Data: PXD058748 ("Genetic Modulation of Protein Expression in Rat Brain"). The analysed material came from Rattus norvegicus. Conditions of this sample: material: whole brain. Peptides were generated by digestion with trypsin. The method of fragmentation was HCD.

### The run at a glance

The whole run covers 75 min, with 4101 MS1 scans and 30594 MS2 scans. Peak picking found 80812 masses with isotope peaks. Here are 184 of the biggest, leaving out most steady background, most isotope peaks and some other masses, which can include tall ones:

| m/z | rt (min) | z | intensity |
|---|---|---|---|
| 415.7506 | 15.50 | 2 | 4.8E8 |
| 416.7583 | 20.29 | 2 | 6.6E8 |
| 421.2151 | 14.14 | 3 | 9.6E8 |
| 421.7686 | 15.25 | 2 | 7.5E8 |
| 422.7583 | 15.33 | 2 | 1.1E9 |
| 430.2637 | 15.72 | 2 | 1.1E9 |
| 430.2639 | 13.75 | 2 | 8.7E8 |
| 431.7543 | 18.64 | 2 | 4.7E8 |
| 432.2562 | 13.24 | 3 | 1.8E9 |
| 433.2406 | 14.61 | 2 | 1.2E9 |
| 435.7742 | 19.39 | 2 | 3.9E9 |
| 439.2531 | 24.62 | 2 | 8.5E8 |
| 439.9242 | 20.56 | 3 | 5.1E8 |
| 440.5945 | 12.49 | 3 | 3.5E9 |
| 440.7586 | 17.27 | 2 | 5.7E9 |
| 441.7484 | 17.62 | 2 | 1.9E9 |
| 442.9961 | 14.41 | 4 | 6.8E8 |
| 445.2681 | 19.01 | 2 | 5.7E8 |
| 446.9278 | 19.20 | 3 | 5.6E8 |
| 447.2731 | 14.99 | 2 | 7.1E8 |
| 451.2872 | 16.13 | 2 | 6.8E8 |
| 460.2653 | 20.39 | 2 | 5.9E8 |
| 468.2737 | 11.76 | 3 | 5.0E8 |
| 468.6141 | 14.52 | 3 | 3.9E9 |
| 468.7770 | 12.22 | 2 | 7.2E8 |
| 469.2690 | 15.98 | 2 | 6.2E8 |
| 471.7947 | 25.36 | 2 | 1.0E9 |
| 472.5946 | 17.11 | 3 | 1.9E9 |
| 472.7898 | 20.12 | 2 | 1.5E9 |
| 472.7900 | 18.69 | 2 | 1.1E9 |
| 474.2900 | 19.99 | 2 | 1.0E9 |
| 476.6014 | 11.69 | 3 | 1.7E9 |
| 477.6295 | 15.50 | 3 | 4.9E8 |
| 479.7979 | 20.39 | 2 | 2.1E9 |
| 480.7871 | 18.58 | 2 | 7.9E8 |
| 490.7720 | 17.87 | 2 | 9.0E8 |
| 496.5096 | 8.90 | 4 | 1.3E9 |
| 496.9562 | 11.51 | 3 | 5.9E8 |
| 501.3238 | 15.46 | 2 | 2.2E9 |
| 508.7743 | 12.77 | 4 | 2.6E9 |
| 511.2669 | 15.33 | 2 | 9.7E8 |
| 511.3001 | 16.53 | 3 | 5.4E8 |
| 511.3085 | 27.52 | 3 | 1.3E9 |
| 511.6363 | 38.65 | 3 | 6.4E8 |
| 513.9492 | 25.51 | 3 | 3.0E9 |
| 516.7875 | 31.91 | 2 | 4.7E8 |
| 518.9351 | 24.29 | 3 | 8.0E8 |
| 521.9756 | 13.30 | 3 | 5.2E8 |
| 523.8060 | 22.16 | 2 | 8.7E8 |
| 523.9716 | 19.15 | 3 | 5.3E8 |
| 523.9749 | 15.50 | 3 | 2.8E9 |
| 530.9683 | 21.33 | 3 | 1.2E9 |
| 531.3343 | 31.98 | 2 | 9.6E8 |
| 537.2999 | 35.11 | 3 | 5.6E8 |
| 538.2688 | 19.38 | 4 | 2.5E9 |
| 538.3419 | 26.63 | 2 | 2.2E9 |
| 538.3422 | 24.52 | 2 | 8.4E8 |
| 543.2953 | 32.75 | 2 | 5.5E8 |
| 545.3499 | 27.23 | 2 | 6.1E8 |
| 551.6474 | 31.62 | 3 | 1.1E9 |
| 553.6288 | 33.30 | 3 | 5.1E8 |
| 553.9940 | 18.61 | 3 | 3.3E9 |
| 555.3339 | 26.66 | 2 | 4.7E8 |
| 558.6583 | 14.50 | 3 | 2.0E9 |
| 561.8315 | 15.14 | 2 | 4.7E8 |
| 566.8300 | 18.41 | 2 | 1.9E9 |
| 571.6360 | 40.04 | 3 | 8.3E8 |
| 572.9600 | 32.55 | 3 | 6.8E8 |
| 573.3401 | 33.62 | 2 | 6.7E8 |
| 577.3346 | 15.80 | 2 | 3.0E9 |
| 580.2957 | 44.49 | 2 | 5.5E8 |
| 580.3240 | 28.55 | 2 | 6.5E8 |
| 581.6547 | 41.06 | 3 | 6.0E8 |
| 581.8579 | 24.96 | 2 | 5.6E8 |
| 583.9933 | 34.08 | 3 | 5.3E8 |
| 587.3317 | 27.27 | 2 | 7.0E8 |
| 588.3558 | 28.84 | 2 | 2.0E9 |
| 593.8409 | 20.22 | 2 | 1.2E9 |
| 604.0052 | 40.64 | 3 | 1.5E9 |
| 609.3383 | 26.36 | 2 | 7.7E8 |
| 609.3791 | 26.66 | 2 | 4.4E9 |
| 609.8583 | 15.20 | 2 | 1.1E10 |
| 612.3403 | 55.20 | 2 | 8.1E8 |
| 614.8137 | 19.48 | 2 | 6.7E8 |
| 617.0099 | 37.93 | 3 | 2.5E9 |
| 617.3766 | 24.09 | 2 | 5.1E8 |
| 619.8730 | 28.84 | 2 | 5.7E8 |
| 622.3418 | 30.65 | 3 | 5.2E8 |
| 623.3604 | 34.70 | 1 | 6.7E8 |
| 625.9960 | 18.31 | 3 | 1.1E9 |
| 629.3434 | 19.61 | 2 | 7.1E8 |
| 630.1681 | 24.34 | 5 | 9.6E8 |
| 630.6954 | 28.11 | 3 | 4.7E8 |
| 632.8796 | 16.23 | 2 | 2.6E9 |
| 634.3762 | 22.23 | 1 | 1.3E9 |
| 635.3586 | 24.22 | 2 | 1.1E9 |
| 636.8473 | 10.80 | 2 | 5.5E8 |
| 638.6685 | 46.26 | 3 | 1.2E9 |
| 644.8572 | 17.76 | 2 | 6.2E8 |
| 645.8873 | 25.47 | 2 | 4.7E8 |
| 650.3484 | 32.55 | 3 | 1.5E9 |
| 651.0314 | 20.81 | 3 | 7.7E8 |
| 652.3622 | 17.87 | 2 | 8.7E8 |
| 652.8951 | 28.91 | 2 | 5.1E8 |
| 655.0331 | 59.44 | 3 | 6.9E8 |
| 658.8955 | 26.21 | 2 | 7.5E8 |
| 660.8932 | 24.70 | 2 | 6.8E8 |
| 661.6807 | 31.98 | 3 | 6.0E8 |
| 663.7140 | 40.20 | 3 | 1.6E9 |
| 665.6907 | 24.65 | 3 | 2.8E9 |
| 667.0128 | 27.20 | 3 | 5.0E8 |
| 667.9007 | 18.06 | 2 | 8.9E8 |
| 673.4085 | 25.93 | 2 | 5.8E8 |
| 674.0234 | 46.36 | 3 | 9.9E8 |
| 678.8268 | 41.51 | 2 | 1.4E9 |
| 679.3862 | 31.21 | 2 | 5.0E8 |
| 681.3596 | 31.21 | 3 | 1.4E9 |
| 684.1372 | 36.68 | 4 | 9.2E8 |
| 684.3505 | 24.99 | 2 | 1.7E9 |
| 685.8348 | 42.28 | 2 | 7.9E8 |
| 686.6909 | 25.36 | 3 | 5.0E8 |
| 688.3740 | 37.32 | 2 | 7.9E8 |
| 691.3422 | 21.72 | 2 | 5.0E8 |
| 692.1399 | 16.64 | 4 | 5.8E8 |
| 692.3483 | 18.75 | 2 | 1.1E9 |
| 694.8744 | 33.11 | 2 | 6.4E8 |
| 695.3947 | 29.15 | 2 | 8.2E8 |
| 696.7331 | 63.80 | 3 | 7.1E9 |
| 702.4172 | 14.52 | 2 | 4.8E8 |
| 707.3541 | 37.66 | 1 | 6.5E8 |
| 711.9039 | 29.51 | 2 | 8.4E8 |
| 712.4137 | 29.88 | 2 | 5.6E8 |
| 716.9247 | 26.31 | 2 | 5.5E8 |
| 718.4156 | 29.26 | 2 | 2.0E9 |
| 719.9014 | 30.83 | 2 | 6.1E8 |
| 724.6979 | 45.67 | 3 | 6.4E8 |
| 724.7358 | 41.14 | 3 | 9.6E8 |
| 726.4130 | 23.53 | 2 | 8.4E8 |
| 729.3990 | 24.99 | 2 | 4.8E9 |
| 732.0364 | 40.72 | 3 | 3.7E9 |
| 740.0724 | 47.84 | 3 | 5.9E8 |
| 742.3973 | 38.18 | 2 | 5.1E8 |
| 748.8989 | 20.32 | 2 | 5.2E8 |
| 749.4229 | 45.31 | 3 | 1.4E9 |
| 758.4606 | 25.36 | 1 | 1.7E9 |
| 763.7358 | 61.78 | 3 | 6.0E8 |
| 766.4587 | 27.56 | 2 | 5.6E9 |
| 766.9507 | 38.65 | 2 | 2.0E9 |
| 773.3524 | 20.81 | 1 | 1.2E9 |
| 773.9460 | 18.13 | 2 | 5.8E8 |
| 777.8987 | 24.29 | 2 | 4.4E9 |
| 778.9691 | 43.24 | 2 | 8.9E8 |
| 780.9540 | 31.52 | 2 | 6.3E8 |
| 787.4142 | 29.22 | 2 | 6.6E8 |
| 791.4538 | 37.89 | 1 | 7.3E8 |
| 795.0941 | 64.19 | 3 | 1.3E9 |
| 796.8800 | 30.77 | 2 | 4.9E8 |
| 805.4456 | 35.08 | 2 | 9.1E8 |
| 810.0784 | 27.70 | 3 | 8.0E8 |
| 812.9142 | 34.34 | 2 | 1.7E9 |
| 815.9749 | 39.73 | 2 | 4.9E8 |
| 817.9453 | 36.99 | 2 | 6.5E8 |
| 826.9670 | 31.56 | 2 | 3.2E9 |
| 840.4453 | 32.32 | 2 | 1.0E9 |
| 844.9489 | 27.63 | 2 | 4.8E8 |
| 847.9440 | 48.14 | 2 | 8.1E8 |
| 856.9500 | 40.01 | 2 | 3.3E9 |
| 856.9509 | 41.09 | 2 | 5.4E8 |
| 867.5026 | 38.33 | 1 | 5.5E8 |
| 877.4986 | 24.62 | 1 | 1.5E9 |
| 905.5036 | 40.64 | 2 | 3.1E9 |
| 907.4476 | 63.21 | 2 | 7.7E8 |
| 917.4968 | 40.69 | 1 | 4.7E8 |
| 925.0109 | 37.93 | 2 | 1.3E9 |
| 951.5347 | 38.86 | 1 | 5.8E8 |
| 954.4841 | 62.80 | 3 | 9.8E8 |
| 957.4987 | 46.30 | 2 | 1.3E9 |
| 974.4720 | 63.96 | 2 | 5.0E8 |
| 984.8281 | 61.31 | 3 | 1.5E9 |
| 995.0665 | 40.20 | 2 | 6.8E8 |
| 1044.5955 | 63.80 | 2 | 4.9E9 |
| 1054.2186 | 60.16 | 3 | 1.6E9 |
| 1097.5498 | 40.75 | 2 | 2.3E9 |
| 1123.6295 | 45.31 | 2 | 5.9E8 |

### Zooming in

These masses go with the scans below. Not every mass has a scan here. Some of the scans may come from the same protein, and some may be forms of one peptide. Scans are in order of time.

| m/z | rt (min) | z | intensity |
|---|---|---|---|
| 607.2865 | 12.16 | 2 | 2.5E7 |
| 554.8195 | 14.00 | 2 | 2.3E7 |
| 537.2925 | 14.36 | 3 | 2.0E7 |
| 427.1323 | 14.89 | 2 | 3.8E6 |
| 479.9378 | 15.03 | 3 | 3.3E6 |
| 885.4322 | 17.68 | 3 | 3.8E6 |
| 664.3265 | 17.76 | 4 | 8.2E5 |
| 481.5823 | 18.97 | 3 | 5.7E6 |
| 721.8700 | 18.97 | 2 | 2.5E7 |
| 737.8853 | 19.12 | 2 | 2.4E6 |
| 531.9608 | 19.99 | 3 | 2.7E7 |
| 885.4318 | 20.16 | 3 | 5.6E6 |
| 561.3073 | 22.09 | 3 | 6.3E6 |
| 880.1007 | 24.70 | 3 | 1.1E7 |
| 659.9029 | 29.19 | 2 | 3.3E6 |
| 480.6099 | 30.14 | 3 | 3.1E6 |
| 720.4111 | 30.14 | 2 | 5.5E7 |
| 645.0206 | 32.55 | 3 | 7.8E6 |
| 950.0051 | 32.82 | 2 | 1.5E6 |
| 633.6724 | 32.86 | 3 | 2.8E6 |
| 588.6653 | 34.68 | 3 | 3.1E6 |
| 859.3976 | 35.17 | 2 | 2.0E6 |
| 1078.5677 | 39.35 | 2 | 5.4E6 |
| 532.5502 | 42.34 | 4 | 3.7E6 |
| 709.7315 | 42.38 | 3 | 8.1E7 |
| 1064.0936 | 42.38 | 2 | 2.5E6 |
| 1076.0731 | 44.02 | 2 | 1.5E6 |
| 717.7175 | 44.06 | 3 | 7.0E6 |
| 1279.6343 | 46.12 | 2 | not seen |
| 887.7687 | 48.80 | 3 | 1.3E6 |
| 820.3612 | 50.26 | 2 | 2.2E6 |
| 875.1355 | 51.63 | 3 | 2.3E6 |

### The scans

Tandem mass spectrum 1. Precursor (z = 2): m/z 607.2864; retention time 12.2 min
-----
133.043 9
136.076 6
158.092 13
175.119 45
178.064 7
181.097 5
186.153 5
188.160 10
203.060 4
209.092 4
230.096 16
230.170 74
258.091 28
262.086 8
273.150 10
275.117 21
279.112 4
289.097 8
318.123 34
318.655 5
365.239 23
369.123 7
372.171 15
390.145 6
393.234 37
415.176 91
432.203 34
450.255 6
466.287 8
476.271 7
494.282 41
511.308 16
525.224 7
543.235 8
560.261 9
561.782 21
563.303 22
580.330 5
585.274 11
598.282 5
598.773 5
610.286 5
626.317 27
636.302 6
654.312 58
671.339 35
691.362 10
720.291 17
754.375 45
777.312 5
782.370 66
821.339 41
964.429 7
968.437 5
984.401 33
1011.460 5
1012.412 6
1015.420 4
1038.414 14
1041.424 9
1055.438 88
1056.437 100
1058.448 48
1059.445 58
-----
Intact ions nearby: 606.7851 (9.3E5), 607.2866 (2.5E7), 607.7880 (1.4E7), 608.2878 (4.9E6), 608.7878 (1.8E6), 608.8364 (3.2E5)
Match: (+229.16)-YTC(+57.02)QPC(+57.02)R (0.99)
Interpreted peaks: C(cam) immonium = 133.043, Y immonium = 136.076, y1-NH3 = 158.092, y1 = 175.119, internal PC(+57.02)-CO = 230.096, cleaved tag = 230.170, internal PC(+57.02) = 258.091, internal TC(+57.02) = 262.086, internal C(+57.02)Q = 289.097, y2-NH3 = 318.123, a1 = 365.239, internal TC(+57.02)Q = 390.145, b1 = 393.234, y3-NH3 = 415.176, y3 = 432.203, a2 = 466.287, b2-H2O = 476.271, b2 = 494.282, y4-NH3 = 543.235, y4 = 560.261, parent-H2O++ = 598.282, parent-NH3++ = 598.773, a3 = 626.317, b3-H2O = 636.302, b3 = 654.312, y5 = 720.291, a4 = 754.375, b4 = 782.370, y6 = 821.339

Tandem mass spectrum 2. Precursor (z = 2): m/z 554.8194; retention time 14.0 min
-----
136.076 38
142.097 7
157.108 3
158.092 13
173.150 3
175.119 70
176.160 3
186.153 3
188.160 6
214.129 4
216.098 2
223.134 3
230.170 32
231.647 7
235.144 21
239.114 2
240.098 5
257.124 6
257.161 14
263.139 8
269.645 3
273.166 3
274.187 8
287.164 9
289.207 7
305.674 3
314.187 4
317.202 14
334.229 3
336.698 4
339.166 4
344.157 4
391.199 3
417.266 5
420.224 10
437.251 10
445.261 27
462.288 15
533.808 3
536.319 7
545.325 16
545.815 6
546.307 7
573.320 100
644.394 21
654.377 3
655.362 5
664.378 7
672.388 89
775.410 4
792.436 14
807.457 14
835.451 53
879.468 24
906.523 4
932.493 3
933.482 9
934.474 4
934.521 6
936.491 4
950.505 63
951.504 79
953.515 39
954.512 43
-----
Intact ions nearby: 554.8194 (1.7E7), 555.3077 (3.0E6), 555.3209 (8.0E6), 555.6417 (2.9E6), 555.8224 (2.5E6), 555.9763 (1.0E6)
Match: (+229.16)-SQQVYVR (0.99)
Interpreted peaks: Y immonium = 136.076, y1-H2O = 157.108, y1-NH3 = 158.092, y1 = 175.119, cleaved tag = 230.170, internal VY-CO = 235.144, internal QQ = 257.124, y2-NH3 = 257.161, internal VY = 263.139, y2 = 274.187, a1 = 289.207, b1 = 317.202, internal QVY = 391.199, a2 = 417.266, y3-NH3 = 420.224, y3 = 437.251, b2 = 445.261, y4 = 536.319, a3 = 545.325, parent-H2O++ = 545.815, parent-NH3++ = 546.307, b3 = 573.320, a4 = 644.394, b4-H2O = 654.377, b4-NH3 = 655.362, y5 = 664.378, b4 = 672.388, y6-NH3 = 775.410, y6 = 792.436, a5 = 807.457, b5 = 835.451, a6 = 906.523, b6 = 934.521

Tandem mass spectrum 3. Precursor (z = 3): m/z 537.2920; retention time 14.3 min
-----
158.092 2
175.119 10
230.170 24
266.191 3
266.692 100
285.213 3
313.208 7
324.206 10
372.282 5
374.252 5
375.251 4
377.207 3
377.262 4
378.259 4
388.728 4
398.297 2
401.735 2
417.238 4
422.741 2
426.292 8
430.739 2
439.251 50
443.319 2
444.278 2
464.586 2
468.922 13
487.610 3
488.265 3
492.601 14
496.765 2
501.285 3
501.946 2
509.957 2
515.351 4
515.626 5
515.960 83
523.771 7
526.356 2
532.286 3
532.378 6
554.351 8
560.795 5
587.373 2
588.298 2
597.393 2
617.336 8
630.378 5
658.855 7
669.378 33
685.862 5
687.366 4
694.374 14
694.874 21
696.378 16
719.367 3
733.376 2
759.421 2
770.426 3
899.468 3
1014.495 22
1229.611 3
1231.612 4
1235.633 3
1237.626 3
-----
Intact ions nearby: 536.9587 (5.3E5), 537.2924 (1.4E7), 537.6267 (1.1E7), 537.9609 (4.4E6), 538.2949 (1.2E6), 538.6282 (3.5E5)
Match: (+229.16)-M(+15.99)LQDTEDK(+229.16)R (0.99)
Interpreted peaks: y1-NH3 = 158.092, y1 = 175.119, cleaved tag = 230.170, y2++ = 266.692, y3++ = 324.206, b1 = 377.207, y4++ = 388.728, b2-CH4SO = 426.292, y5-NH3++ = 430.739, y5++ = 439.251, y6++ = 496.765, y2-NH3 = 515.351, parent-CH4SO+++ = 515.960, y2 = 532.378, b3-CH4SO = 554.351, y7++ = 560.795, y8++ = 617.336, y3-NH3 = 630.378, b4-CH4SO = 669.378, b4 = 733.376, y4-NH3 = 759.421, b5-CH4SO = 770.426, b6-CH4SO = 899.468, b7-CH4SO = 1014.495

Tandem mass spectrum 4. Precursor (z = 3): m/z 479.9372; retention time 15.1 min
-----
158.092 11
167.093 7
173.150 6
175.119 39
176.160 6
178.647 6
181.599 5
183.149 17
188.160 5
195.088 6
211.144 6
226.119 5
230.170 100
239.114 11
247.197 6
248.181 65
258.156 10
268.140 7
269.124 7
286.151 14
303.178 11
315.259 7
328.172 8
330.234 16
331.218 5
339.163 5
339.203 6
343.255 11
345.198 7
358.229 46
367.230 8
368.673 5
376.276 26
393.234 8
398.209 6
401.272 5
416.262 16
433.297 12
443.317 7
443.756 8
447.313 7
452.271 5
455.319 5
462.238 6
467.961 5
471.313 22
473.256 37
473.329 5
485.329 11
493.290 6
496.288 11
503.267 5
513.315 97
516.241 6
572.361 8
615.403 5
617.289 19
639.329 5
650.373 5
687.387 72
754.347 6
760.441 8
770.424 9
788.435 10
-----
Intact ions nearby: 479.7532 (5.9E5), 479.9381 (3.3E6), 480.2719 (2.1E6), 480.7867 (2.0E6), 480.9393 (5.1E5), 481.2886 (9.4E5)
Match: (+229.16)-QLTDTHPIQR (0.99)
Interpreted peaks: y1-NH3 = 158.092, y1 = 175.119, internal PI-CO = 183.149, internal PI = 211.144, cleaved tag = 230.170, internal TH = 239.114, y2-NH3 = 286.151, y2 = 303.178, a1 = 330.234, internal PIQ = 339.203, b1 = 358.229, y3 = 416.262, a2 = 443.317, b2 = 471.313, y4-NH3 = 496.288, b7-NH3++ = 503.267, y4 = 513.315, b3 = 572.361, y5 = 650.373, b4 = 687.387, a5 = 760.441, b5-H2O = 770.424, b5 = 788.435

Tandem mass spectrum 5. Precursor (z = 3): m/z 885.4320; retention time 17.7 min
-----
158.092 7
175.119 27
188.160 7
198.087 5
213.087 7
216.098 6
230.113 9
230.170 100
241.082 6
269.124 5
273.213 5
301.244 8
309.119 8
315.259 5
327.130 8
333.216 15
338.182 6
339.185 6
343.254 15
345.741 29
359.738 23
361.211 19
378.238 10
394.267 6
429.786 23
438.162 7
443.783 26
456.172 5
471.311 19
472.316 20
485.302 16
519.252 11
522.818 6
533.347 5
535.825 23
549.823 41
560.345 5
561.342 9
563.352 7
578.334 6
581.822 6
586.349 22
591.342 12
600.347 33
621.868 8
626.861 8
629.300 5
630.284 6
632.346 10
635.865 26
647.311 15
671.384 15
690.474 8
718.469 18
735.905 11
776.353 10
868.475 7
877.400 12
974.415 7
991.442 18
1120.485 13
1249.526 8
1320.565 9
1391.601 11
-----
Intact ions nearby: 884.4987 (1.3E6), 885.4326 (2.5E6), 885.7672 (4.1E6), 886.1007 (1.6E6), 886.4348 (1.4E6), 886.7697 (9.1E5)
Match: (+229.16)-MK(+229.16)PAM(+15.99)ETAAEENTEQSQER (0.99)
Interpreted peaks: y1-NH3 = 158.092, y1 = 175.119, cleaved tag = 230.170, a1 = 333.216, b2++ = 359.738, b1 = 361.211, b4++ = 443.783, y4 = 519.252, b6++ = 581.822, y5-H2O = 629.300, y5-NH3 = 630.284, b7++ = 632.346, y5 = 647.311, a2 = 690.474, b2 = 718.469, y6 = 776.353, y7 = 877.400, y8-NH3 = 974.415, y8 = 991.442, y9 = 1120.485, y10 = 1249.526, y11 = 1320.565, y12 = 1391.601

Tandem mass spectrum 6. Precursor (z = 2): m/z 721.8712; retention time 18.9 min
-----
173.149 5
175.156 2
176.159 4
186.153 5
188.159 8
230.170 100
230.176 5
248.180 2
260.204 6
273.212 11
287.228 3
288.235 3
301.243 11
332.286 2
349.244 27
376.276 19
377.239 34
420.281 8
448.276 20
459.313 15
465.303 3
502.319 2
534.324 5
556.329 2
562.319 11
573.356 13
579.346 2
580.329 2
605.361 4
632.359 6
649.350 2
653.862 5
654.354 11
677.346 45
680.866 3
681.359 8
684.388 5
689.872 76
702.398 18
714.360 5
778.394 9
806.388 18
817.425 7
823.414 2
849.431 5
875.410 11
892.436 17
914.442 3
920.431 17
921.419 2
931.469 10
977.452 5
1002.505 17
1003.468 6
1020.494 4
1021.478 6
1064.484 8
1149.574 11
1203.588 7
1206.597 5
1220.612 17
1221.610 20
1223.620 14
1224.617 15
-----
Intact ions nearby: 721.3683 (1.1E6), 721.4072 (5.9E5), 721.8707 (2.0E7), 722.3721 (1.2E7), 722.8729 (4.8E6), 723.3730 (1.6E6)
Match: (+229.16)-FANDENM(+15.99)K(+229.16) (0.99)
Interpreted peaks: cleaved tag = 230.170, a1 = 349.244, y1 = 376.276, b1 = 377.239, a2 = 420.281, b2 = 448.276, y2-CH4SO = 459.313, a3 = 534.324, b3 = 562.319, y3-CH4SO = 573.356, a4 = 649.350, b4 = 677.346, parent-CH4SO++ = 689.872, y4-CH4SO = 702.398, a5 = 778.394, b5 = 806.388, y5-CH4SO = 817.425, a6 = 892.436, b6 = 920.431, y6-CH4SO = 931.469, y6-H2O = 977.452, y7-CH4SO = 1002.505, b7-CH4SO = 1003.468

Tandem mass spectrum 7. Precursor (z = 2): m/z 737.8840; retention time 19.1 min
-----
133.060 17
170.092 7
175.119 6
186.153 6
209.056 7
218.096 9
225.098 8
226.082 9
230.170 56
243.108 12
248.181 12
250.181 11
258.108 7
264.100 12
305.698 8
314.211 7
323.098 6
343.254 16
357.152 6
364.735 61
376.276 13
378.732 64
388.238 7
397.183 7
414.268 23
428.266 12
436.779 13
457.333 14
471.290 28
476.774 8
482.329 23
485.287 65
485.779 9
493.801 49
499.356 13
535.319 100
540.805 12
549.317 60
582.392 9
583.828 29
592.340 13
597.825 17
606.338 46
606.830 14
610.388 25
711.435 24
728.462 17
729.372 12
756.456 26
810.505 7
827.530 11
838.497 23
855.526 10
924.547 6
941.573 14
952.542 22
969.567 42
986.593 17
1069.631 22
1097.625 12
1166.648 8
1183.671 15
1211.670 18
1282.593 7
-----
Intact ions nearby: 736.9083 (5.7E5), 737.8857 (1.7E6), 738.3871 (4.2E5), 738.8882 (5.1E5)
Match: (+229.16)-LRQEVNQNMN (0.99)
Interpreted peaks: y1 = 133.060, cleaved tag = 230.170, y2 = 264.100, b1 = 343.254, internal NQN = 357.152, b5++ = 428.266, b6-NH3++ = 476.774, b2-NH3 = 482.329, b6++ = 485.287, b2 = 499.356, b7-NH3++ = 540.805, b7++ = 549.317, b8-NH3++ = 597.825, b8++ = 606.338, b3-NH3 = 610.388, a4 = 728.462, parent-NH3++ = 729.372, b4 = 756.456, a5 = 827.530, b5-NH3 = 838.497, b5 = 855.526, a6 = 941.573, b6-NH3 = 952.542, b6 = 969.567, a7 = 1069.631, b7 = 1097.625, a8 = 1183.671, b8 = 1211.670

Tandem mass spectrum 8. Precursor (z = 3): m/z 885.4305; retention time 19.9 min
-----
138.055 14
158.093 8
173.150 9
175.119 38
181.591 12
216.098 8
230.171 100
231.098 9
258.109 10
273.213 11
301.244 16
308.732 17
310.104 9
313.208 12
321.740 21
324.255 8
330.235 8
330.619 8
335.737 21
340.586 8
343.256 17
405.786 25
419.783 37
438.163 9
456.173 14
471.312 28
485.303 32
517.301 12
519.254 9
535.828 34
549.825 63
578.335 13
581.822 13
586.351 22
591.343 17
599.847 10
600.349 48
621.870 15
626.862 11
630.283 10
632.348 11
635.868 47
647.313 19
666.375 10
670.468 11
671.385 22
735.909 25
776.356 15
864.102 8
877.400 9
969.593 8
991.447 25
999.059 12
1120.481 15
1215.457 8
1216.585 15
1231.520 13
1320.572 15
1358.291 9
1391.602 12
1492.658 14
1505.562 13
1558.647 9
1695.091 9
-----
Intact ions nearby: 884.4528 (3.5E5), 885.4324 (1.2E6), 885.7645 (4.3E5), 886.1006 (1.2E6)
The same precursor as scan 5, but 2 min later. A modification may sit on another residue here, which would move the fragments between the two sites. Shared peaks include that scan's y4, y5, y6, y7, y8, y9, y11 and y12.
Match: (+229.16)-M(+15.99)K(+229.16)PAMETAAEENTEQSQER (0.65); (+229.16)-MK(+229.16)PAM(+15.99)ETAAEENTEQSQER (0.35)
The fragments leave the site open.
Interpreted peaks (best match): y1-NH3 = 158.093, y1 = 175.119, cleaved tag = 230.171, b5++ = 517.301, y4 = 519.254, b6++ = 581.822, y5-NH3 = 630.283, b7++ = 632.348, y5 = 647.313, b2-CH4SO = 670.468, y6 = 776.356, parent-CH4SO+++ = 864.102, y7 = 877.400, b5-CH4SO = 969.593, y8 = 991.447, y9 = 1120.481, y10-H2O = 1231.520, y11 = 1320.572, y12 = 1391.602, y13 = 1492.658

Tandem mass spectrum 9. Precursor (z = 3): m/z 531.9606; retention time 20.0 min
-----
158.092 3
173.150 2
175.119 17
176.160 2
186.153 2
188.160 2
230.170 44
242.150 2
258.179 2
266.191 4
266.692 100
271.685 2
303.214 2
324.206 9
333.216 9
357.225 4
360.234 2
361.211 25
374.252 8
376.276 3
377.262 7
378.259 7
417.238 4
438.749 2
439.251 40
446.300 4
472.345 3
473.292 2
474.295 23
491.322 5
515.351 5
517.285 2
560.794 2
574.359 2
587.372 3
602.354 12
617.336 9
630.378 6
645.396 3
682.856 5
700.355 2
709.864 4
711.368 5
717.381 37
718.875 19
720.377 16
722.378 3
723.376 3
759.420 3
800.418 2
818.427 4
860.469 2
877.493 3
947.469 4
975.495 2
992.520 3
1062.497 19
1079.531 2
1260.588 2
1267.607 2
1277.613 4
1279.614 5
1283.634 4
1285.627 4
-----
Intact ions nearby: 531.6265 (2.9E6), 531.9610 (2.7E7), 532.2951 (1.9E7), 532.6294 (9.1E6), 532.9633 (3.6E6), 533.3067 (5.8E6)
Compared with scan 3, the neutral mass is about 15.99 Da lighter. Recurring here: scan 3's y1, y2++, y3++, y5++, y7++ and y8++. Shifted by that mass: that scan's b1 to 361.211, b4 to 717.381.
Match: (+229.16)-MLQDTEDK(+229.16)R (0.99)
Interpreted peaks: y1-NH3 = 158.092, y1 = 175.119, cleaved tag = 230.170, internal LQ = 242.150, y2-NH3++ = 258.179, y2++ = 266.692, y3++ = 324.206, a1 = 333.216, b1 = 361.211, y5++ = 439.251, a2 = 446.300, internal DK(+229.16) = 473.292, b2 = 474.295, y2-NH3 = 515.351, y7++ = 560.794, a3 = 574.359, b3 = 602.354, y8++ = 617.336, y3-NH3 = 630.378, b4-NH3 = 700.355, b4 = 717.381, y4-NH3 = 759.420, b5-H2O = 800.418, b5 = 818.427, y5-NH3 = 860.469, y5 = 877.493, b6 = 947.469, y6-NH3 = 975.495, y6 = 992.520, b7 = 1062.497

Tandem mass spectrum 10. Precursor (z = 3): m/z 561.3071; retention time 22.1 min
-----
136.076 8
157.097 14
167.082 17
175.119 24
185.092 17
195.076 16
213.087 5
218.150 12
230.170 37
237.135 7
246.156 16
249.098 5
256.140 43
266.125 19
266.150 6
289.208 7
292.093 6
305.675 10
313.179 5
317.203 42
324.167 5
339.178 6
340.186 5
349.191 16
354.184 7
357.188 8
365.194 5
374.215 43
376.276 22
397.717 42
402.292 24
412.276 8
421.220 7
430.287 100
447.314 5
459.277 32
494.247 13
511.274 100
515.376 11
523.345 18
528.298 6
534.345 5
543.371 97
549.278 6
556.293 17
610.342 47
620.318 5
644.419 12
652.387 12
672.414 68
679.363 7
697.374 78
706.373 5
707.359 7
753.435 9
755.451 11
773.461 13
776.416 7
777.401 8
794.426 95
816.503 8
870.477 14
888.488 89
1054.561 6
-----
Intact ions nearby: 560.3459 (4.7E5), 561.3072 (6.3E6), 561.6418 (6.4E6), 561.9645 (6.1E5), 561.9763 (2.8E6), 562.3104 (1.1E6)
Match: (+229.16)-SILETDPSVHQAR (0.99)
Interpreted peaks: internal PS-CO = 157.097, internal PS-H2O = 167.082, y1 = 175.119, internal PS = 185.092, internal DP = 213.087, cleaved tag = 230.170, internal VH = 237.135, y2 = 246.156, y4++ = 256.140, internal HQ = 266.125, a1 = 289.208, y5++ = 305.675, b1 = 317.203, internal SVH = 324.167, y6-H2O++ = 340.186, y6++ = 349.191, y3-NH3 = 357.188, internal VHQ = 365.194, y3 = 374.215, y7++ = 397.717, a2 = 402.292, b2-H2O = 412.276, internal PSVH = 421.220, b2 = 430.287, y4-NH3 = 494.247, y4 = 511.274, a3 = 515.376, b3 = 543.371, internal PSVHQ = 549.278, y5 = 610.342, internal PSVHQA = 620.318, a4 = 644.419, b4 = 672.414, y6-H2O = 679.363, y6 = 697.374, b5-H2O = 755.451, b5 = 773.461, y7-H2O = 776.416, y7-NH3 = 777.401, y7 = 794.426, b6-H2O = 870.477, b6 = 888.488, b8-H2O = 1054.561

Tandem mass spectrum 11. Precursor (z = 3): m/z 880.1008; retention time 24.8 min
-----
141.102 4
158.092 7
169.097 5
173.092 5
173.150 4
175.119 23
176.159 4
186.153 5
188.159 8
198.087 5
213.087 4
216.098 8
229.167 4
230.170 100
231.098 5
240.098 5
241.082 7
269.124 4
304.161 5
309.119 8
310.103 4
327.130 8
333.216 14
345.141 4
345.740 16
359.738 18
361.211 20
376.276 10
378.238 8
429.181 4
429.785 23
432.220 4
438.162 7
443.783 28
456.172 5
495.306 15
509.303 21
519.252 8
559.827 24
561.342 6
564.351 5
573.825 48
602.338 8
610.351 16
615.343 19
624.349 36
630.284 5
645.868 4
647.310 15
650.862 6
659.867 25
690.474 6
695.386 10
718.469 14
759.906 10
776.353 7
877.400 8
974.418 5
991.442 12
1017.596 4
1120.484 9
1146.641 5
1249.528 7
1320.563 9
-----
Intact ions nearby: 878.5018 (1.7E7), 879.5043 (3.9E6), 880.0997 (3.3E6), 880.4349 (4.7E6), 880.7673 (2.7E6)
Against scan 5, the neutral mass is about 15.99 Da lighter. Recurring here: scan 5's y4, y5, y6, y7, y8, y9, y10 and y11. Moved by the same mass, divided by the ion's charge: that scan's b6++ to 573.825, b7++ to 624.349.
Match: (+229.16)-MK(+229.16)PAMETAAEENTEQSQER (0.99)
Interpreted peaks: internal PA-CO = 141.102, y1-NH3 = 158.092, internal PA = 169.097, internal TA = 173.092, y1 = 175.119, internal NT-H2O = 198.087, internal ET-H2O = 213.087, internal NT = 216.098, cleaved tag = 230.170, internal ET = 231.098, y2 = 304.161, internal ENT-H2O = 327.130, a1 = 333.216, internal ENT = 345.141, b2++ = 359.738, b1 = 361.211, internal PAME = 429.181, y3 = 432.220, b4++ = 443.783, b5++ = 509.303, y4 = 519.252, b6++ = 573.825, b7-H2O++ = 615.343, b7++ = 624.349, y5-NH3 = 630.284, y5 = 647.310, b8-H2O++ = 650.862, b8++ = 659.867, a2 = 690.474, b9++ = 695.386, b2 = 718.469, b10++ = 759.906, y6 = 776.353, y7 = 877.400, y8-NH3 = 974.418, y8 = 991.442, b5 = 1017.596, y9 = 1120.484, b6 = 1146.641, y10 = 1249.528, y11 = 1320.563

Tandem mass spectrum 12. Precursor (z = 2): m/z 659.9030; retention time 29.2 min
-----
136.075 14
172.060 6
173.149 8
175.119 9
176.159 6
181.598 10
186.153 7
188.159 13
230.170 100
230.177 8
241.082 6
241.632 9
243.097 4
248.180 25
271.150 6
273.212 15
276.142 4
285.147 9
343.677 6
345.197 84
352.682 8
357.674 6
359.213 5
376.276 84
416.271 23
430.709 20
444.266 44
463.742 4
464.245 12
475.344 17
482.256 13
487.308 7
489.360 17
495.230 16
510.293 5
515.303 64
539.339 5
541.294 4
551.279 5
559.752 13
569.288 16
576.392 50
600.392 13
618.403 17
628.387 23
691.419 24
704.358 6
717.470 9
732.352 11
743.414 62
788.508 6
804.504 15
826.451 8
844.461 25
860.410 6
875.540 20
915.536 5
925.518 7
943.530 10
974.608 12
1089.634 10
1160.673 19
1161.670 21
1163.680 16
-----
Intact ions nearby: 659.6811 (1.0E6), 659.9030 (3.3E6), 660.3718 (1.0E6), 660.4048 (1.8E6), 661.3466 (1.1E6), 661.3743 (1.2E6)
Match: (+229.16)-DVAIDTVK(+229.16) (0.99)
Interpreted peaks: cleaved tag = 230.170, b1 = 345.197, y1 = 376.276, a2 = 416.271, b2 = 444.266, y2 = 475.344, a3 = 487.308, b3 = 515.303, y3 = 576.392, a4 = 600.392, b4 = 628.387, y4 = 691.419, b5 = 743.414, y5 = 804.504, b6-H2O = 826.451, b6 = 844.461, y6 = 875.540, a7 = 915.536, b7-H2O = 925.518, b7 = 943.530, y7 = 974.608

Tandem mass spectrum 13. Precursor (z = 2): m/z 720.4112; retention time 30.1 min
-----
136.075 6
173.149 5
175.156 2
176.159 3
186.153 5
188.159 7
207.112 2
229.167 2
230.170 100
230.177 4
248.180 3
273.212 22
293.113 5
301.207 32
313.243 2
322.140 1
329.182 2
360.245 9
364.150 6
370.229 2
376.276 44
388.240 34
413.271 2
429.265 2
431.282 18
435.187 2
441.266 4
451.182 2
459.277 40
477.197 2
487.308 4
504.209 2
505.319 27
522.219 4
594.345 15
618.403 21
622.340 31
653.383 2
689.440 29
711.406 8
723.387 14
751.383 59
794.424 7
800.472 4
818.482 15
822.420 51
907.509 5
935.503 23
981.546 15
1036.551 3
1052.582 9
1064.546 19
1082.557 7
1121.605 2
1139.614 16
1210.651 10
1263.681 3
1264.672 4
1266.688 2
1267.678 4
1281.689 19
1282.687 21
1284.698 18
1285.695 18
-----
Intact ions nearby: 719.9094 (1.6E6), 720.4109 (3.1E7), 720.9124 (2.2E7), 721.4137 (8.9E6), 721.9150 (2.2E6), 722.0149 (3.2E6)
Match: (+229.16)-ASAYEALEK(+229.16) (0.99)
Interpreted peaks: Y immonium = 136.075, cleaved tag = 230.170, a1 = 273.212, internal YE = 293.113, b1 = 301.207, internal SAY = 322.140, a2 = 360.245, internal AYE = 364.150, b2-H2O = 370.229, y1 = 376.276, b2 = 388.240, a3 = 431.282, internal AYEA = 435.187, b3-H2O = 441.266, internal SAYE = 451.182, b3 = 459.277, y2-H2O = 487.308, y2 = 505.319, a4 = 594.345, y3 = 618.403, b4 = 622.340, y4 = 689.440, parent-H2O++ = 711.406, a5 = 723.387, b5 = 751.383, a6 = 794.424, y5-H2O = 800.472, y5 = 818.482, b6 = 822.420, a7 = 907.509, b7 = 935.503, y6 = 981.546, a8 = 1036.551, y7 = 1052.582, b8 = 1064.546, y8-H2O = 1121.605, y8 = 1139.614

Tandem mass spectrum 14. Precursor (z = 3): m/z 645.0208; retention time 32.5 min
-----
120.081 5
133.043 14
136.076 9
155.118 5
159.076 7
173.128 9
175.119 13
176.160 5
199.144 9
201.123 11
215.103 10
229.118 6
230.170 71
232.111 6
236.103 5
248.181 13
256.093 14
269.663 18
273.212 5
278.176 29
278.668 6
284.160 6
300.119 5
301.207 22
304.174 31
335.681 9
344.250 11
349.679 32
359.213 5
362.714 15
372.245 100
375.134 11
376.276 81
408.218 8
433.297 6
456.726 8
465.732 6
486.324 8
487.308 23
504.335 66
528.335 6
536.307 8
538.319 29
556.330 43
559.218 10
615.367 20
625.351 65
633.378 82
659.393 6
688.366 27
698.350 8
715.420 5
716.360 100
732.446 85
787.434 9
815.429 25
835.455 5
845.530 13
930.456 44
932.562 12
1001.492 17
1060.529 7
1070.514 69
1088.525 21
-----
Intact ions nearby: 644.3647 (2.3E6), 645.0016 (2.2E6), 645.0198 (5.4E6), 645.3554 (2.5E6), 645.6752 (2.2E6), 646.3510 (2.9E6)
Match: (+229.16)-AAPSC(+57.02)VDASIVEQK(+229.16) (0.99)
Interpreted peaks: C(cam) immonium = 133.043, internal AS = 159.076, internal SI-CO = 173.128, internal SI = 201.123, internal VD = 215.103, internal VE = 229.118, cleaved tag = 230.170, a1 = 273.212, b1 = 301.207, a2 = 344.250, b2 = 372.245, internal C(+57.02)VD = 375.134, y1 = 376.276, y2-H2O = 486.324, y2-NH3 = 487.308, y2 = 504.335, a4 = 528.335, b4-H2O = 538.319, b4 = 556.330, internal PSC(+57.02)VD = 559.218, y3-H2O = 615.367, y3 = 633.378, a5 = 688.366, b5-H2O = 698.350, y4-NH3 = 715.420, b5 = 716.360, y4 = 732.446, a6 = 787.434, b6 = 815.429, y5 = 845.530, b7 = 930.456, y6 = 932.562, b8 = 1001.492, a9 = 1060.529, b9-H2O = 1070.514, b9 = 1088.525

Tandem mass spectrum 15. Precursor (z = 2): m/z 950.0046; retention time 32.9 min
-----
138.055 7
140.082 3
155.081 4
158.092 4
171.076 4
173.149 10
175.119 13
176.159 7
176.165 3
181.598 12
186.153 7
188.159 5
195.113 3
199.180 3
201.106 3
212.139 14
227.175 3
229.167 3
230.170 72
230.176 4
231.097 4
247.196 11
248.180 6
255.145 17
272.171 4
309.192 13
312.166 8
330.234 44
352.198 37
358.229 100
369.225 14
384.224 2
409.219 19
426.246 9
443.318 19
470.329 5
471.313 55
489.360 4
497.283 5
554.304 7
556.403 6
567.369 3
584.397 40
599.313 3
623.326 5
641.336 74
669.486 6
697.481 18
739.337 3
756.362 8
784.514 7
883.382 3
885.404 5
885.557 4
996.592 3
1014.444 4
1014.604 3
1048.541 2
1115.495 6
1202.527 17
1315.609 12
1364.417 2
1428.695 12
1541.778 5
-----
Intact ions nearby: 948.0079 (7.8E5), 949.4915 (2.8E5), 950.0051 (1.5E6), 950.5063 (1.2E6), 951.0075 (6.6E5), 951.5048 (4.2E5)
Match: (+229.16)-QILLSTEEDSGAGPPR (0.99)
Interpreted peaks: internal GP = 155.081, y1-NH3 = 158.092, y1 = 175.119, internal PP = 195.113, internal IL-CO = 199.180, internal IL = 227.175, cleaved tag = 230.170, internal TE = 231.097, y2-NH3 = 255.145, y2 = 272.171, a1 = 330.234, y3-NH3 = 352.198, b1 = 358.229, y3 = 369.225, y4-NH3 = 409.219, y4 = 426.246, a2 = 443.318, b2 = 471.313, y5 = 497.283, y6 = 554.304, a3 = 556.403, b3-NH3 = 567.369, b3 = 584.397, y7-H2O = 623.326, y7 = 641.336, a4 = 669.486, b4 = 697.481, y8-NH3 = 739.337, y8 = 756.362, b5 = 784.514, y9 = 885.404, b6 = 885.557, b7-H2O = 996.592, y10 = 1014.444, b7 = 1014.604, y11 = 1115.495, y12 = 1202.527, y13 = 1315.609, y14 = 1428.695, y15 = 1541.778

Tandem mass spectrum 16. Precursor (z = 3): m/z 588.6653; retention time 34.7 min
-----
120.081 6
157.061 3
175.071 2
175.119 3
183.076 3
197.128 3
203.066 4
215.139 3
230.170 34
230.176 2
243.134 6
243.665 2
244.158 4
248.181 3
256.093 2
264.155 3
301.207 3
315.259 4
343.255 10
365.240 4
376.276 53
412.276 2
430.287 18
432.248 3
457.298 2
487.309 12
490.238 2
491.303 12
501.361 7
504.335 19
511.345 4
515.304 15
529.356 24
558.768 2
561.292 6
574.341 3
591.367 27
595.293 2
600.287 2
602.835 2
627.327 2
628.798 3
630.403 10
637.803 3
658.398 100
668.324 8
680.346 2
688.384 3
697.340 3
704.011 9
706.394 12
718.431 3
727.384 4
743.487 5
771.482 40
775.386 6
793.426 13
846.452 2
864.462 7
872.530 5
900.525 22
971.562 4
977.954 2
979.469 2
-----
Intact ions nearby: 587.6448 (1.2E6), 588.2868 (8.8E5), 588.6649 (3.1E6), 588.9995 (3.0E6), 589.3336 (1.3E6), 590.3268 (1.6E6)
Match: (+229.16)-LSVELEASDSQK(+229.16) (0.99)
Interpreted peaks: internal SD-CO = 175.071, internal SD = 203.066, internal EL-CO = 215.139, cleaved tag = 230.170, internal EL = 243.134, y2-NH3++ = 244.158, a1 = 315.259, b1 = 343.255, y1 = 376.276, b2-H2O = 412.276, b2 = 430.287, y2-NH3 = 487.309, a3 = 501.361, y2 = 504.335, b3-H2O = 511.345, b3 = 529.356, y3-NH3 = 574.341, y3 = 591.367, a4 = 630.403, b4 = 658.398, y4-H2O = 688.384, y4 = 706.394, a5 = 743.487, b5 = 771.482, y5 = 793.426, y6-H2O = 846.452, y6 = 864.462, a6 = 872.530, b6 = 900.525, b7 = 971.562

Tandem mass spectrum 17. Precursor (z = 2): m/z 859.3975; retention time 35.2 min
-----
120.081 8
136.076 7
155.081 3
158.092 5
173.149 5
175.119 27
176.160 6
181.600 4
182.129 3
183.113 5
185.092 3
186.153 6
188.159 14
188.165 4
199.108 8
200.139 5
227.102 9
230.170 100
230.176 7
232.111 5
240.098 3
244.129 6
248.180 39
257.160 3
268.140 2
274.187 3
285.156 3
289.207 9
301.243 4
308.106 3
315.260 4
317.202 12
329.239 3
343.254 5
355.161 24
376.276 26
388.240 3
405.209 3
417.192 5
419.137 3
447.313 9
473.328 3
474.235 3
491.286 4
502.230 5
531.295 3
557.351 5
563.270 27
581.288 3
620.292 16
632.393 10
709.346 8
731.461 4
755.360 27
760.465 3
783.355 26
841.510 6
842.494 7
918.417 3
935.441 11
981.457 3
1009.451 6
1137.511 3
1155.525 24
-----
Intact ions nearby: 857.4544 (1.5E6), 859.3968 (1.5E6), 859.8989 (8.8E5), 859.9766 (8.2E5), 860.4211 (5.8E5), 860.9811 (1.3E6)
Match: (+229.16)-SMDGYPEQFC(+57.02)VR (0.99)
Interpreted peaks: F immonium = 120.081, Y immonium = 136.076, y1-NH3 = 158.092, y1 = 175.119, cleaved tag = 230.170, y2-NH3 = 257.160, y2 = 274.187, a1 = 289.207, b1 = 317.202, internal PEQ = 355.161, y3-NH3 = 417.192, internal PEQF = 502.230, b3 = 563.270, y4 = 581.288, b4 = 620.292, y5 = 709.346, a5 = 755.360, b5 = 783.355, y7-NH3 = 918.417, y7 = 935.441, a7 = 981.457, b7 = 1009.451, b8 = 1137.511, y9 = 1155.525

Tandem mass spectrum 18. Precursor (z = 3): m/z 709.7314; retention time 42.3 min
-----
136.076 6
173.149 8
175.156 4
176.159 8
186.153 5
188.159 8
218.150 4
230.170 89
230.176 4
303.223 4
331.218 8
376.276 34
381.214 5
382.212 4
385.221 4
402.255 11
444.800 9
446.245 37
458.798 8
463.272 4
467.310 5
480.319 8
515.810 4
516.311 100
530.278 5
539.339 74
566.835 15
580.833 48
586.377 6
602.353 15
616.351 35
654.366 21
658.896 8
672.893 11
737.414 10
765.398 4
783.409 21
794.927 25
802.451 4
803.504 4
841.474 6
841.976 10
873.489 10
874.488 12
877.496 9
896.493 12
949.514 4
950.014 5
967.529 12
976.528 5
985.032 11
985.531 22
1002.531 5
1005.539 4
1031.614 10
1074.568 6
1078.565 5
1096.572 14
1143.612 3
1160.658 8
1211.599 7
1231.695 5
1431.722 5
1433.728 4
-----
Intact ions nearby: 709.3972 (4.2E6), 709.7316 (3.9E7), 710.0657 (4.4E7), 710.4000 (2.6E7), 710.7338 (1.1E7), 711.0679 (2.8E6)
Match: (+229.16)-TDK(+229.16)LDEALEDYK(+229.16) (0.99)
Interpreted peaks: Y immonium = 136.076, cleaved tag = 230.170, a1 = 303.223, b1 = 331.218, y1 = 376.276, b3++ = 402.255, b2 = 446.245, b4++ = 458.798, b5++ = 516.311, y2 = 539.339, b6++ = 580.833, internal DK(+229.16)L = 586.377, b7++ = 616.351, y3 = 654.366, b8++ = 672.893, b9++ = 737.414, y4-H2O = 765.398, y4 = 783.409, b10++ = 794.927, b3 = 803.504, y10++ = 841.474, y10++ 13C = 841.976, y5 = 896.493, y6-H2O = 949.514, y6 = 967.529, b5 = 1031.614, y7-H2O = 1078.565, y7 = 1096.572, b6 = 1160.658, y8 = 1211.599, b7 = 1231.695

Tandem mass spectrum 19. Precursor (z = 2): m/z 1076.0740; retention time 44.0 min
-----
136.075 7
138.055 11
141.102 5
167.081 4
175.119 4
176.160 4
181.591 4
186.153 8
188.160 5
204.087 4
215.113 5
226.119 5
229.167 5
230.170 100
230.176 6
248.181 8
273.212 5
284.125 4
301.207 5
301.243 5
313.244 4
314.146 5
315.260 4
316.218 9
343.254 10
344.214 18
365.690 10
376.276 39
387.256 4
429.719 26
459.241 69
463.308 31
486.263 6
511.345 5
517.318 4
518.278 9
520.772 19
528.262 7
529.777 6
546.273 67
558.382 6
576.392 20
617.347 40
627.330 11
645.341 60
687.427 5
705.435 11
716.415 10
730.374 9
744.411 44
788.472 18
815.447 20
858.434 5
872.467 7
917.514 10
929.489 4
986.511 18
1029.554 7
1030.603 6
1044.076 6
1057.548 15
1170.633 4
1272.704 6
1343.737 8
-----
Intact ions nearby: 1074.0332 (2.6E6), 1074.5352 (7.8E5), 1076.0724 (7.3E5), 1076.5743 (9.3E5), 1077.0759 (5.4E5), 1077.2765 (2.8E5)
Match: (+229.16)-NDSVVAGGGAIEM(+15.99)ELSK(+229.16) (0.99)
Interpreted peaks: cleaved tag = 230.170, a1 = 316.218, b1 = 344.214, y1 = 376.276, b2 = 459.241, y2 = 463.308, a3 = 518.278, b3-H2O = 528.262, b3 = 546.273, y3-H2O = 558.382, y3 = 576.392, a4 = 617.347, b4-H2O = 627.330, b4 = 645.341, y4-H2O = 687.427, y4 = 705.435, a5 = 716.415, b5 = 744.411, y5-CH4SO = 788.472, b6 = 815.447, b7 = 872.467, y6-CH4SO = 917.514, b8 = 929.489, b9 = 986.511, a10 = 1029.554, y7-CH4SO = 1030.603, parent-CH4SO++ = 1044.076, b10 = 1057.548, b11 = 1170.633, y11-CH4SO = 1272.704, y12-CH4SO = 1343.737

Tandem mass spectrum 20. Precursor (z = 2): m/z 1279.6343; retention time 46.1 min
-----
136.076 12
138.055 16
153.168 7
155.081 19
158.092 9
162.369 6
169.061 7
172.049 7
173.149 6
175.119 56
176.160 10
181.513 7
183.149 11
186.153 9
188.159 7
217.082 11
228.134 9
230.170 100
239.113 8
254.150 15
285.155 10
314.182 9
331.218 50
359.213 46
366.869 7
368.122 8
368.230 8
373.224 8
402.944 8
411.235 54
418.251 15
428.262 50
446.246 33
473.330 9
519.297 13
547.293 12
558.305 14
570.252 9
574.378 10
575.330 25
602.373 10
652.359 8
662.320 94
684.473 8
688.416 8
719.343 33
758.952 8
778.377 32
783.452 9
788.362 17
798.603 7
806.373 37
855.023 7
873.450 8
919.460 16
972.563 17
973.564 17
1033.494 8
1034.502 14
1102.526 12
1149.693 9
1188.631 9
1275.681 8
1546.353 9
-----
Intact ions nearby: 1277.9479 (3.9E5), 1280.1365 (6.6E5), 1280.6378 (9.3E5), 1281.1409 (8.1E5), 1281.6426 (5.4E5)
Match: (+229.16)-ESTDGSINSYSSEGNLIFPGVR (0.99)
Interpreted peaks: Y immonium = 136.076, internal PG = 155.081, y1-NH3 = 158.092, y1 = 175.119, internal TD = 217.082, internal IN = 228.134, cleaved tag = 230.170, internal PGV = 254.150, internal GNL = 285.155, y3-NH3 = 314.182, a1 = 331.218, b1 = 359.213, y4-NH3 = 411.235, a2 = 418.251, y4 = 428.262, b2 = 446.246, a3 = 519.297, b3 = 547.293, y5-NH3 = 558.305, y5 = 575.330, b4 = 662.320, y6 = 688.416, b5 = 719.343, a6 = 778.377, b6-H2O = 788.362, b6 = 806.373, b7 = 919.460, y9 = 972.563, y9 13C = 973.564, b8 = 1033.494, b9-H2O = 1102.526, y11 = 1188.631, y12 = 1275.681

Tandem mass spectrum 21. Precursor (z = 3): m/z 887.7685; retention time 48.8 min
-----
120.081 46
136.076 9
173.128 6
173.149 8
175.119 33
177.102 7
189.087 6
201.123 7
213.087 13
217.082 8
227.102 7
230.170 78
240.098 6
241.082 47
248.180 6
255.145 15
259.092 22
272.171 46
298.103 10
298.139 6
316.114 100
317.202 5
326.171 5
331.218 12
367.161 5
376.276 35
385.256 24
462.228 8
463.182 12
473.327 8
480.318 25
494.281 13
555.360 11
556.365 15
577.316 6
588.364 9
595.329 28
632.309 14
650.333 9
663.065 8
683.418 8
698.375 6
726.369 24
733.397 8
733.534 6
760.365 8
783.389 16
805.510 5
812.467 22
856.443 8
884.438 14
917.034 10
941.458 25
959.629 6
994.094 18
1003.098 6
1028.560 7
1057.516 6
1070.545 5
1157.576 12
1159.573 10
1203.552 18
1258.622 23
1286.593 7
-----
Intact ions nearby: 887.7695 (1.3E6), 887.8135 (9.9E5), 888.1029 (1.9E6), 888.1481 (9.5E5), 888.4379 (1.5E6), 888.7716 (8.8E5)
Match: (+229.16)-TYTMGTGFDTVTSEEEQGIIPR (0.99)
Interpreted peaks: F immonium = 120.081, Y immonium = 136.076, internal TV-CO = 173.128, y1 = 175.119, internal TS = 189.087, internal TV = 201.123, internal DT = 217.082, cleaved tag = 230.170, internal EE-H2O = 241.082, y2-NH3 = 255.145, internal EE = 259.092, y2 = 272.171, b1 = 331.218, y3 = 385.256, b2 = 494.281, y5 = 555.360, b3-H2O = 577.316, b3 = 595.329, y6 = 683.418, a4 = 698.375, b4 = 726.369, b5 = 783.389, y7 = 812.467, a6 = 856.443, b6 = 884.438, b7 = 941.458, y9 = 1070.545, y10 = 1157.576, b9 = 1203.552, y11 = 1258.622, b10-H2O = 1286.593

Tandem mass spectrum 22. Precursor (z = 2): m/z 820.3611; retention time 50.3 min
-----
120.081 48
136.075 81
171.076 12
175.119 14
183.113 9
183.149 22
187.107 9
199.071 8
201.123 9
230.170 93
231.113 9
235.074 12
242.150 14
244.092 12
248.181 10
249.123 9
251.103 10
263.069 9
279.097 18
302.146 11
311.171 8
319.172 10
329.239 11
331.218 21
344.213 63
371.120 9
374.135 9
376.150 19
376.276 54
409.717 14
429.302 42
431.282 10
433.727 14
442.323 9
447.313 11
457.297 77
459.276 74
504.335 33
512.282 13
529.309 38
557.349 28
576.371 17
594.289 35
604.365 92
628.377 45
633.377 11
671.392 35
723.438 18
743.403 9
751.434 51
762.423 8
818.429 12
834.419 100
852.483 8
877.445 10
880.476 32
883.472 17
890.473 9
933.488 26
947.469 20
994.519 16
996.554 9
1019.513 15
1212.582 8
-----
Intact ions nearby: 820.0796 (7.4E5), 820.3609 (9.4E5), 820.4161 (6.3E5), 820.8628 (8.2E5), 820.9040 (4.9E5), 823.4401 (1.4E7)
Match: (+229.16)-NIFFENSM(+15.99)DDY (0.99)
Interpreted peaks: F immonium = 120.081, Y immonium = 136.075, cleaved tag = 230.170, y2-H2O = 279.097, b1 = 344.213, a2 = 429.302, b2 = 457.297, a3 = 576.371, b3 = 604.365, a4 = 723.438, b4 = 751.434, a5 = 852.483, b5 = 880.476, b6 = 994.519
Likely also present: (+229.16)-TQPYDVYDQVEFDVPIGSR [z=3] - y1 = 175.119, y3 = 319.172, b2 = 459.276, y5 = 529.309, y6 = 628.377, y7 = 743.403, b5 = 834.419, y8 = 890.473, b6 = 933.488, y9 = 1019.513

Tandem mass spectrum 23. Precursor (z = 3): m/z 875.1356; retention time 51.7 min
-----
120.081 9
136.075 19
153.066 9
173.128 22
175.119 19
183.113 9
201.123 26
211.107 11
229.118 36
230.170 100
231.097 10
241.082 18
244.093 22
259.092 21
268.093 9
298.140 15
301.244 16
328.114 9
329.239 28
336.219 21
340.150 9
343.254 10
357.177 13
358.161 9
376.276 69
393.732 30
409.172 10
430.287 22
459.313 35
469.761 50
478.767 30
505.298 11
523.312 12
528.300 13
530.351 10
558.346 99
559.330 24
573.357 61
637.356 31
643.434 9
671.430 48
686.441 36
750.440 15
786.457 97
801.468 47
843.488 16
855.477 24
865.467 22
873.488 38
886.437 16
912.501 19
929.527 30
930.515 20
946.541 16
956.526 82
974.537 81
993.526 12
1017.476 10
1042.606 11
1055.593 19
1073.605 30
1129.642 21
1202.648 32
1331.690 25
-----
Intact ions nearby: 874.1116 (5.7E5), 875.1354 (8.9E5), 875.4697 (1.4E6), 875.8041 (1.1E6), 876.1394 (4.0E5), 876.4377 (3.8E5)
Match: (+229.16)-VTQLDSTVEEVSLQDINM(+15.99)K(+229.16) (0.99)
Interpreted peaks: internal TV-CO = 173.128, internal TV-H2O = 183.113, internal TV = 201.123, internal LD = 229.118, cleaved tag = 230.170, internal EE-CO = 231.097, internal EE-H2O = 241.082, internal QD = 244.093, internal EE = 259.092, a1 = 301.244, b1 = 329.239, internal VEE-H2O = 340.150, internal QLD = 357.177, internal VEE = 358.161, y1 = 376.276, b2 = 430.287, y2-CH4SO = 459.313, y2-H2O = 505.298, y2 = 523.312, a3 = 530.351, b3 = 558.346, y3-CH4SO = 573.357, y3 = 637.356, a4 = 643.434, b4 = 671.430, y4-CH4SO = 686.441, y4 = 750.440, b5 = 786.457, y5-CH4SO = 801.468, b6-H2O = 855.477, y5 = 865.467, b6 = 873.488, y6-CH4SO = 929.527, a7 = 946.541, b7-H2O = 956.526, b7 = 974.537, y6 = 993.526, y7-CH4SO = 1042.606, b8-H2O = 1055.593, b8 = 1073.605, y8-CH4SO = 1129.642, b9 = 1202.648, b10 = 1331.690

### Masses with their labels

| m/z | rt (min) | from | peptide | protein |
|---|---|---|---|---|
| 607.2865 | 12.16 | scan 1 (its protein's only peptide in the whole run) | (+229.16)-YTC(+57.02)QPC(+57.02)R | Dkk3 (rests on one peptide) |
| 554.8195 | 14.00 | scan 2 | (+229.16)-SQQVYVR | Wasf3 |
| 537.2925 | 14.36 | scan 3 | (+229.16)-M(+15.99)LQDTEDK(+229.16)R | Wasf3 |
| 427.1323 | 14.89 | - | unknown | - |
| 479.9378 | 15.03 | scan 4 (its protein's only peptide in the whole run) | (+229.16)-QLTDTHPIQR | Rsph4a (rests on one peptide) |
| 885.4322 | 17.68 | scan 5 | (+229.16)-MK(+229.16)PAM(+15.99)ETAAEENTEQSQER | Gpm6b |
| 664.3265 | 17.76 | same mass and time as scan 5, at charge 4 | (+229.16)-MK(+229.16)PAM(+15.99)ETAAEENTEQSQER | Gpm6b |
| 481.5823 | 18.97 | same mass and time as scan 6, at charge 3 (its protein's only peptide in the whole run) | (+229.16)-FANDENM(+15.99)K(+229.16) | Abhd12 (rests on one peptide) |
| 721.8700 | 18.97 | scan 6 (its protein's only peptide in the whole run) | (+229.16)-FANDENM(+15.99)K(+229.16) | Abhd12 (rests on one peptide) |
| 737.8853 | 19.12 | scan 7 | (+229.16)-LRQEVNQNMN | Tomm34 |
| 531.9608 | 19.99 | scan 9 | (+229.16)-MLQDTEDK(+229.16)R | Wasf3 |
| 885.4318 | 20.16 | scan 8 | (+229.16)-M(+15.99)K(+229.16)PAMETAAEENTEQSQER (site uncertain) | Gpm6b |
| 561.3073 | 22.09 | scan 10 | (+229.16)-SILETDPSVHQAR | Ttc1 |
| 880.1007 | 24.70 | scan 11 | (+229.16)-MK(+229.16)PAMETAAEENTEQSQER | Gpm6b |
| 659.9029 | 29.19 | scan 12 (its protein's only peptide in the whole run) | (+229.16)-DVAIDTVK(+229.16) | Synj2 (rests on one peptide) |
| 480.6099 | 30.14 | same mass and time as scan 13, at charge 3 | (+229.16)-ASAYEALEK(+229.16) | Tomm34 |
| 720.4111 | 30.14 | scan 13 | (+229.16)-ASAYEALEK(+229.16) | Tomm34 |
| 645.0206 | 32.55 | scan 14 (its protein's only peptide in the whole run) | (+229.16)-AAPSC(+57.02)VDASIVEQK(+229.16) | Tafa2 (rests on one peptide) |
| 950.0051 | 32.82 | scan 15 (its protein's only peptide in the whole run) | (+229.16)-QILLSTEEDSGAGPPR | Arhgef1 (rests on one peptide) |
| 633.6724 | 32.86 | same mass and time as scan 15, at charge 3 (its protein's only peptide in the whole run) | (+229.16)-QILLSTEEDSGAGPPR | Arhgef1 (rests on one peptide) |
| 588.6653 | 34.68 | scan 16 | (+229.16)-LSVELEASDSQK(+229.16) | Efr3a |
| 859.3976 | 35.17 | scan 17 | (+229.16)-SMDGYPEQFC(+57.02)VR | Lrrc7 |
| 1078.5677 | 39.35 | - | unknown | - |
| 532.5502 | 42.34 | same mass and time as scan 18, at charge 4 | (+229.16)-TDK(+229.16)LDEALEDYK(+229.16) | Ttc1 |
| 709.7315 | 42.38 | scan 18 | (+229.16)-TDK(+229.16)LDEALEDYK(+229.16) | Ttc1 |
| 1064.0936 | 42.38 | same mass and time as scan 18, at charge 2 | (+229.16)-TDK(+229.16)LDEALEDYK(+229.16) | Ttc1 |
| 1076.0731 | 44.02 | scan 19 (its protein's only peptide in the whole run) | (+229.16)-NDSVVAGGGAIEM(+15.99)ELSK(+229.16) | Cct7 (rests on one peptide) |
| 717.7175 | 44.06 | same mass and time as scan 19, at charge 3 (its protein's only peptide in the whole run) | (+229.16)-NDSVVAGGGAIEM(+15.99)ELSK(+229.16) | Cct7 (rests on one peptide) |
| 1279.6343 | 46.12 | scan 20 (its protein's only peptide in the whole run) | (+229.16)-ESTDGSINSYSSEGNLIFPGVR | Rims1 (rests on one peptide) |
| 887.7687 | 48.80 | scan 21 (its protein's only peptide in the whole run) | (+229.16)-TYTMGTGFDTVTSEEEQGIIPR | Kif21b (rests on one peptide) |
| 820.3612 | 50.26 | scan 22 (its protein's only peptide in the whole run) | (+229.16)-NIFFENSM(+15.99)DDY | Scai (rests on one peptide) |
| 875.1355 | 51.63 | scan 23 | (+229.16)-VTQLDSTVEEVSLQDINM(+15.99)K(+229.16) | Wasf3 |

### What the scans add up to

- Scans 2, 3, 9 and 23: 3 peptides of Wiskott-Aldrich syndrome protein family member (Wasf3, A0A8I6G8L2). These scans cover residues 80-98, 165-173 and 191-197 of its 499 residues.
- Scans 7 and 13: 2 peptides of Mitochondrial import receptor subunit TOM34 (Tomm34, Q3KRD5). These scans cover residues 92-100 and 300-309 of its 309 residues.
- Scans 10 and 18: 2 peptides of Tetratricopeptide repeat domain 1 (Ttc1, A0ABK0LFF9). These scans cover residues 202-226 of its 323 residues.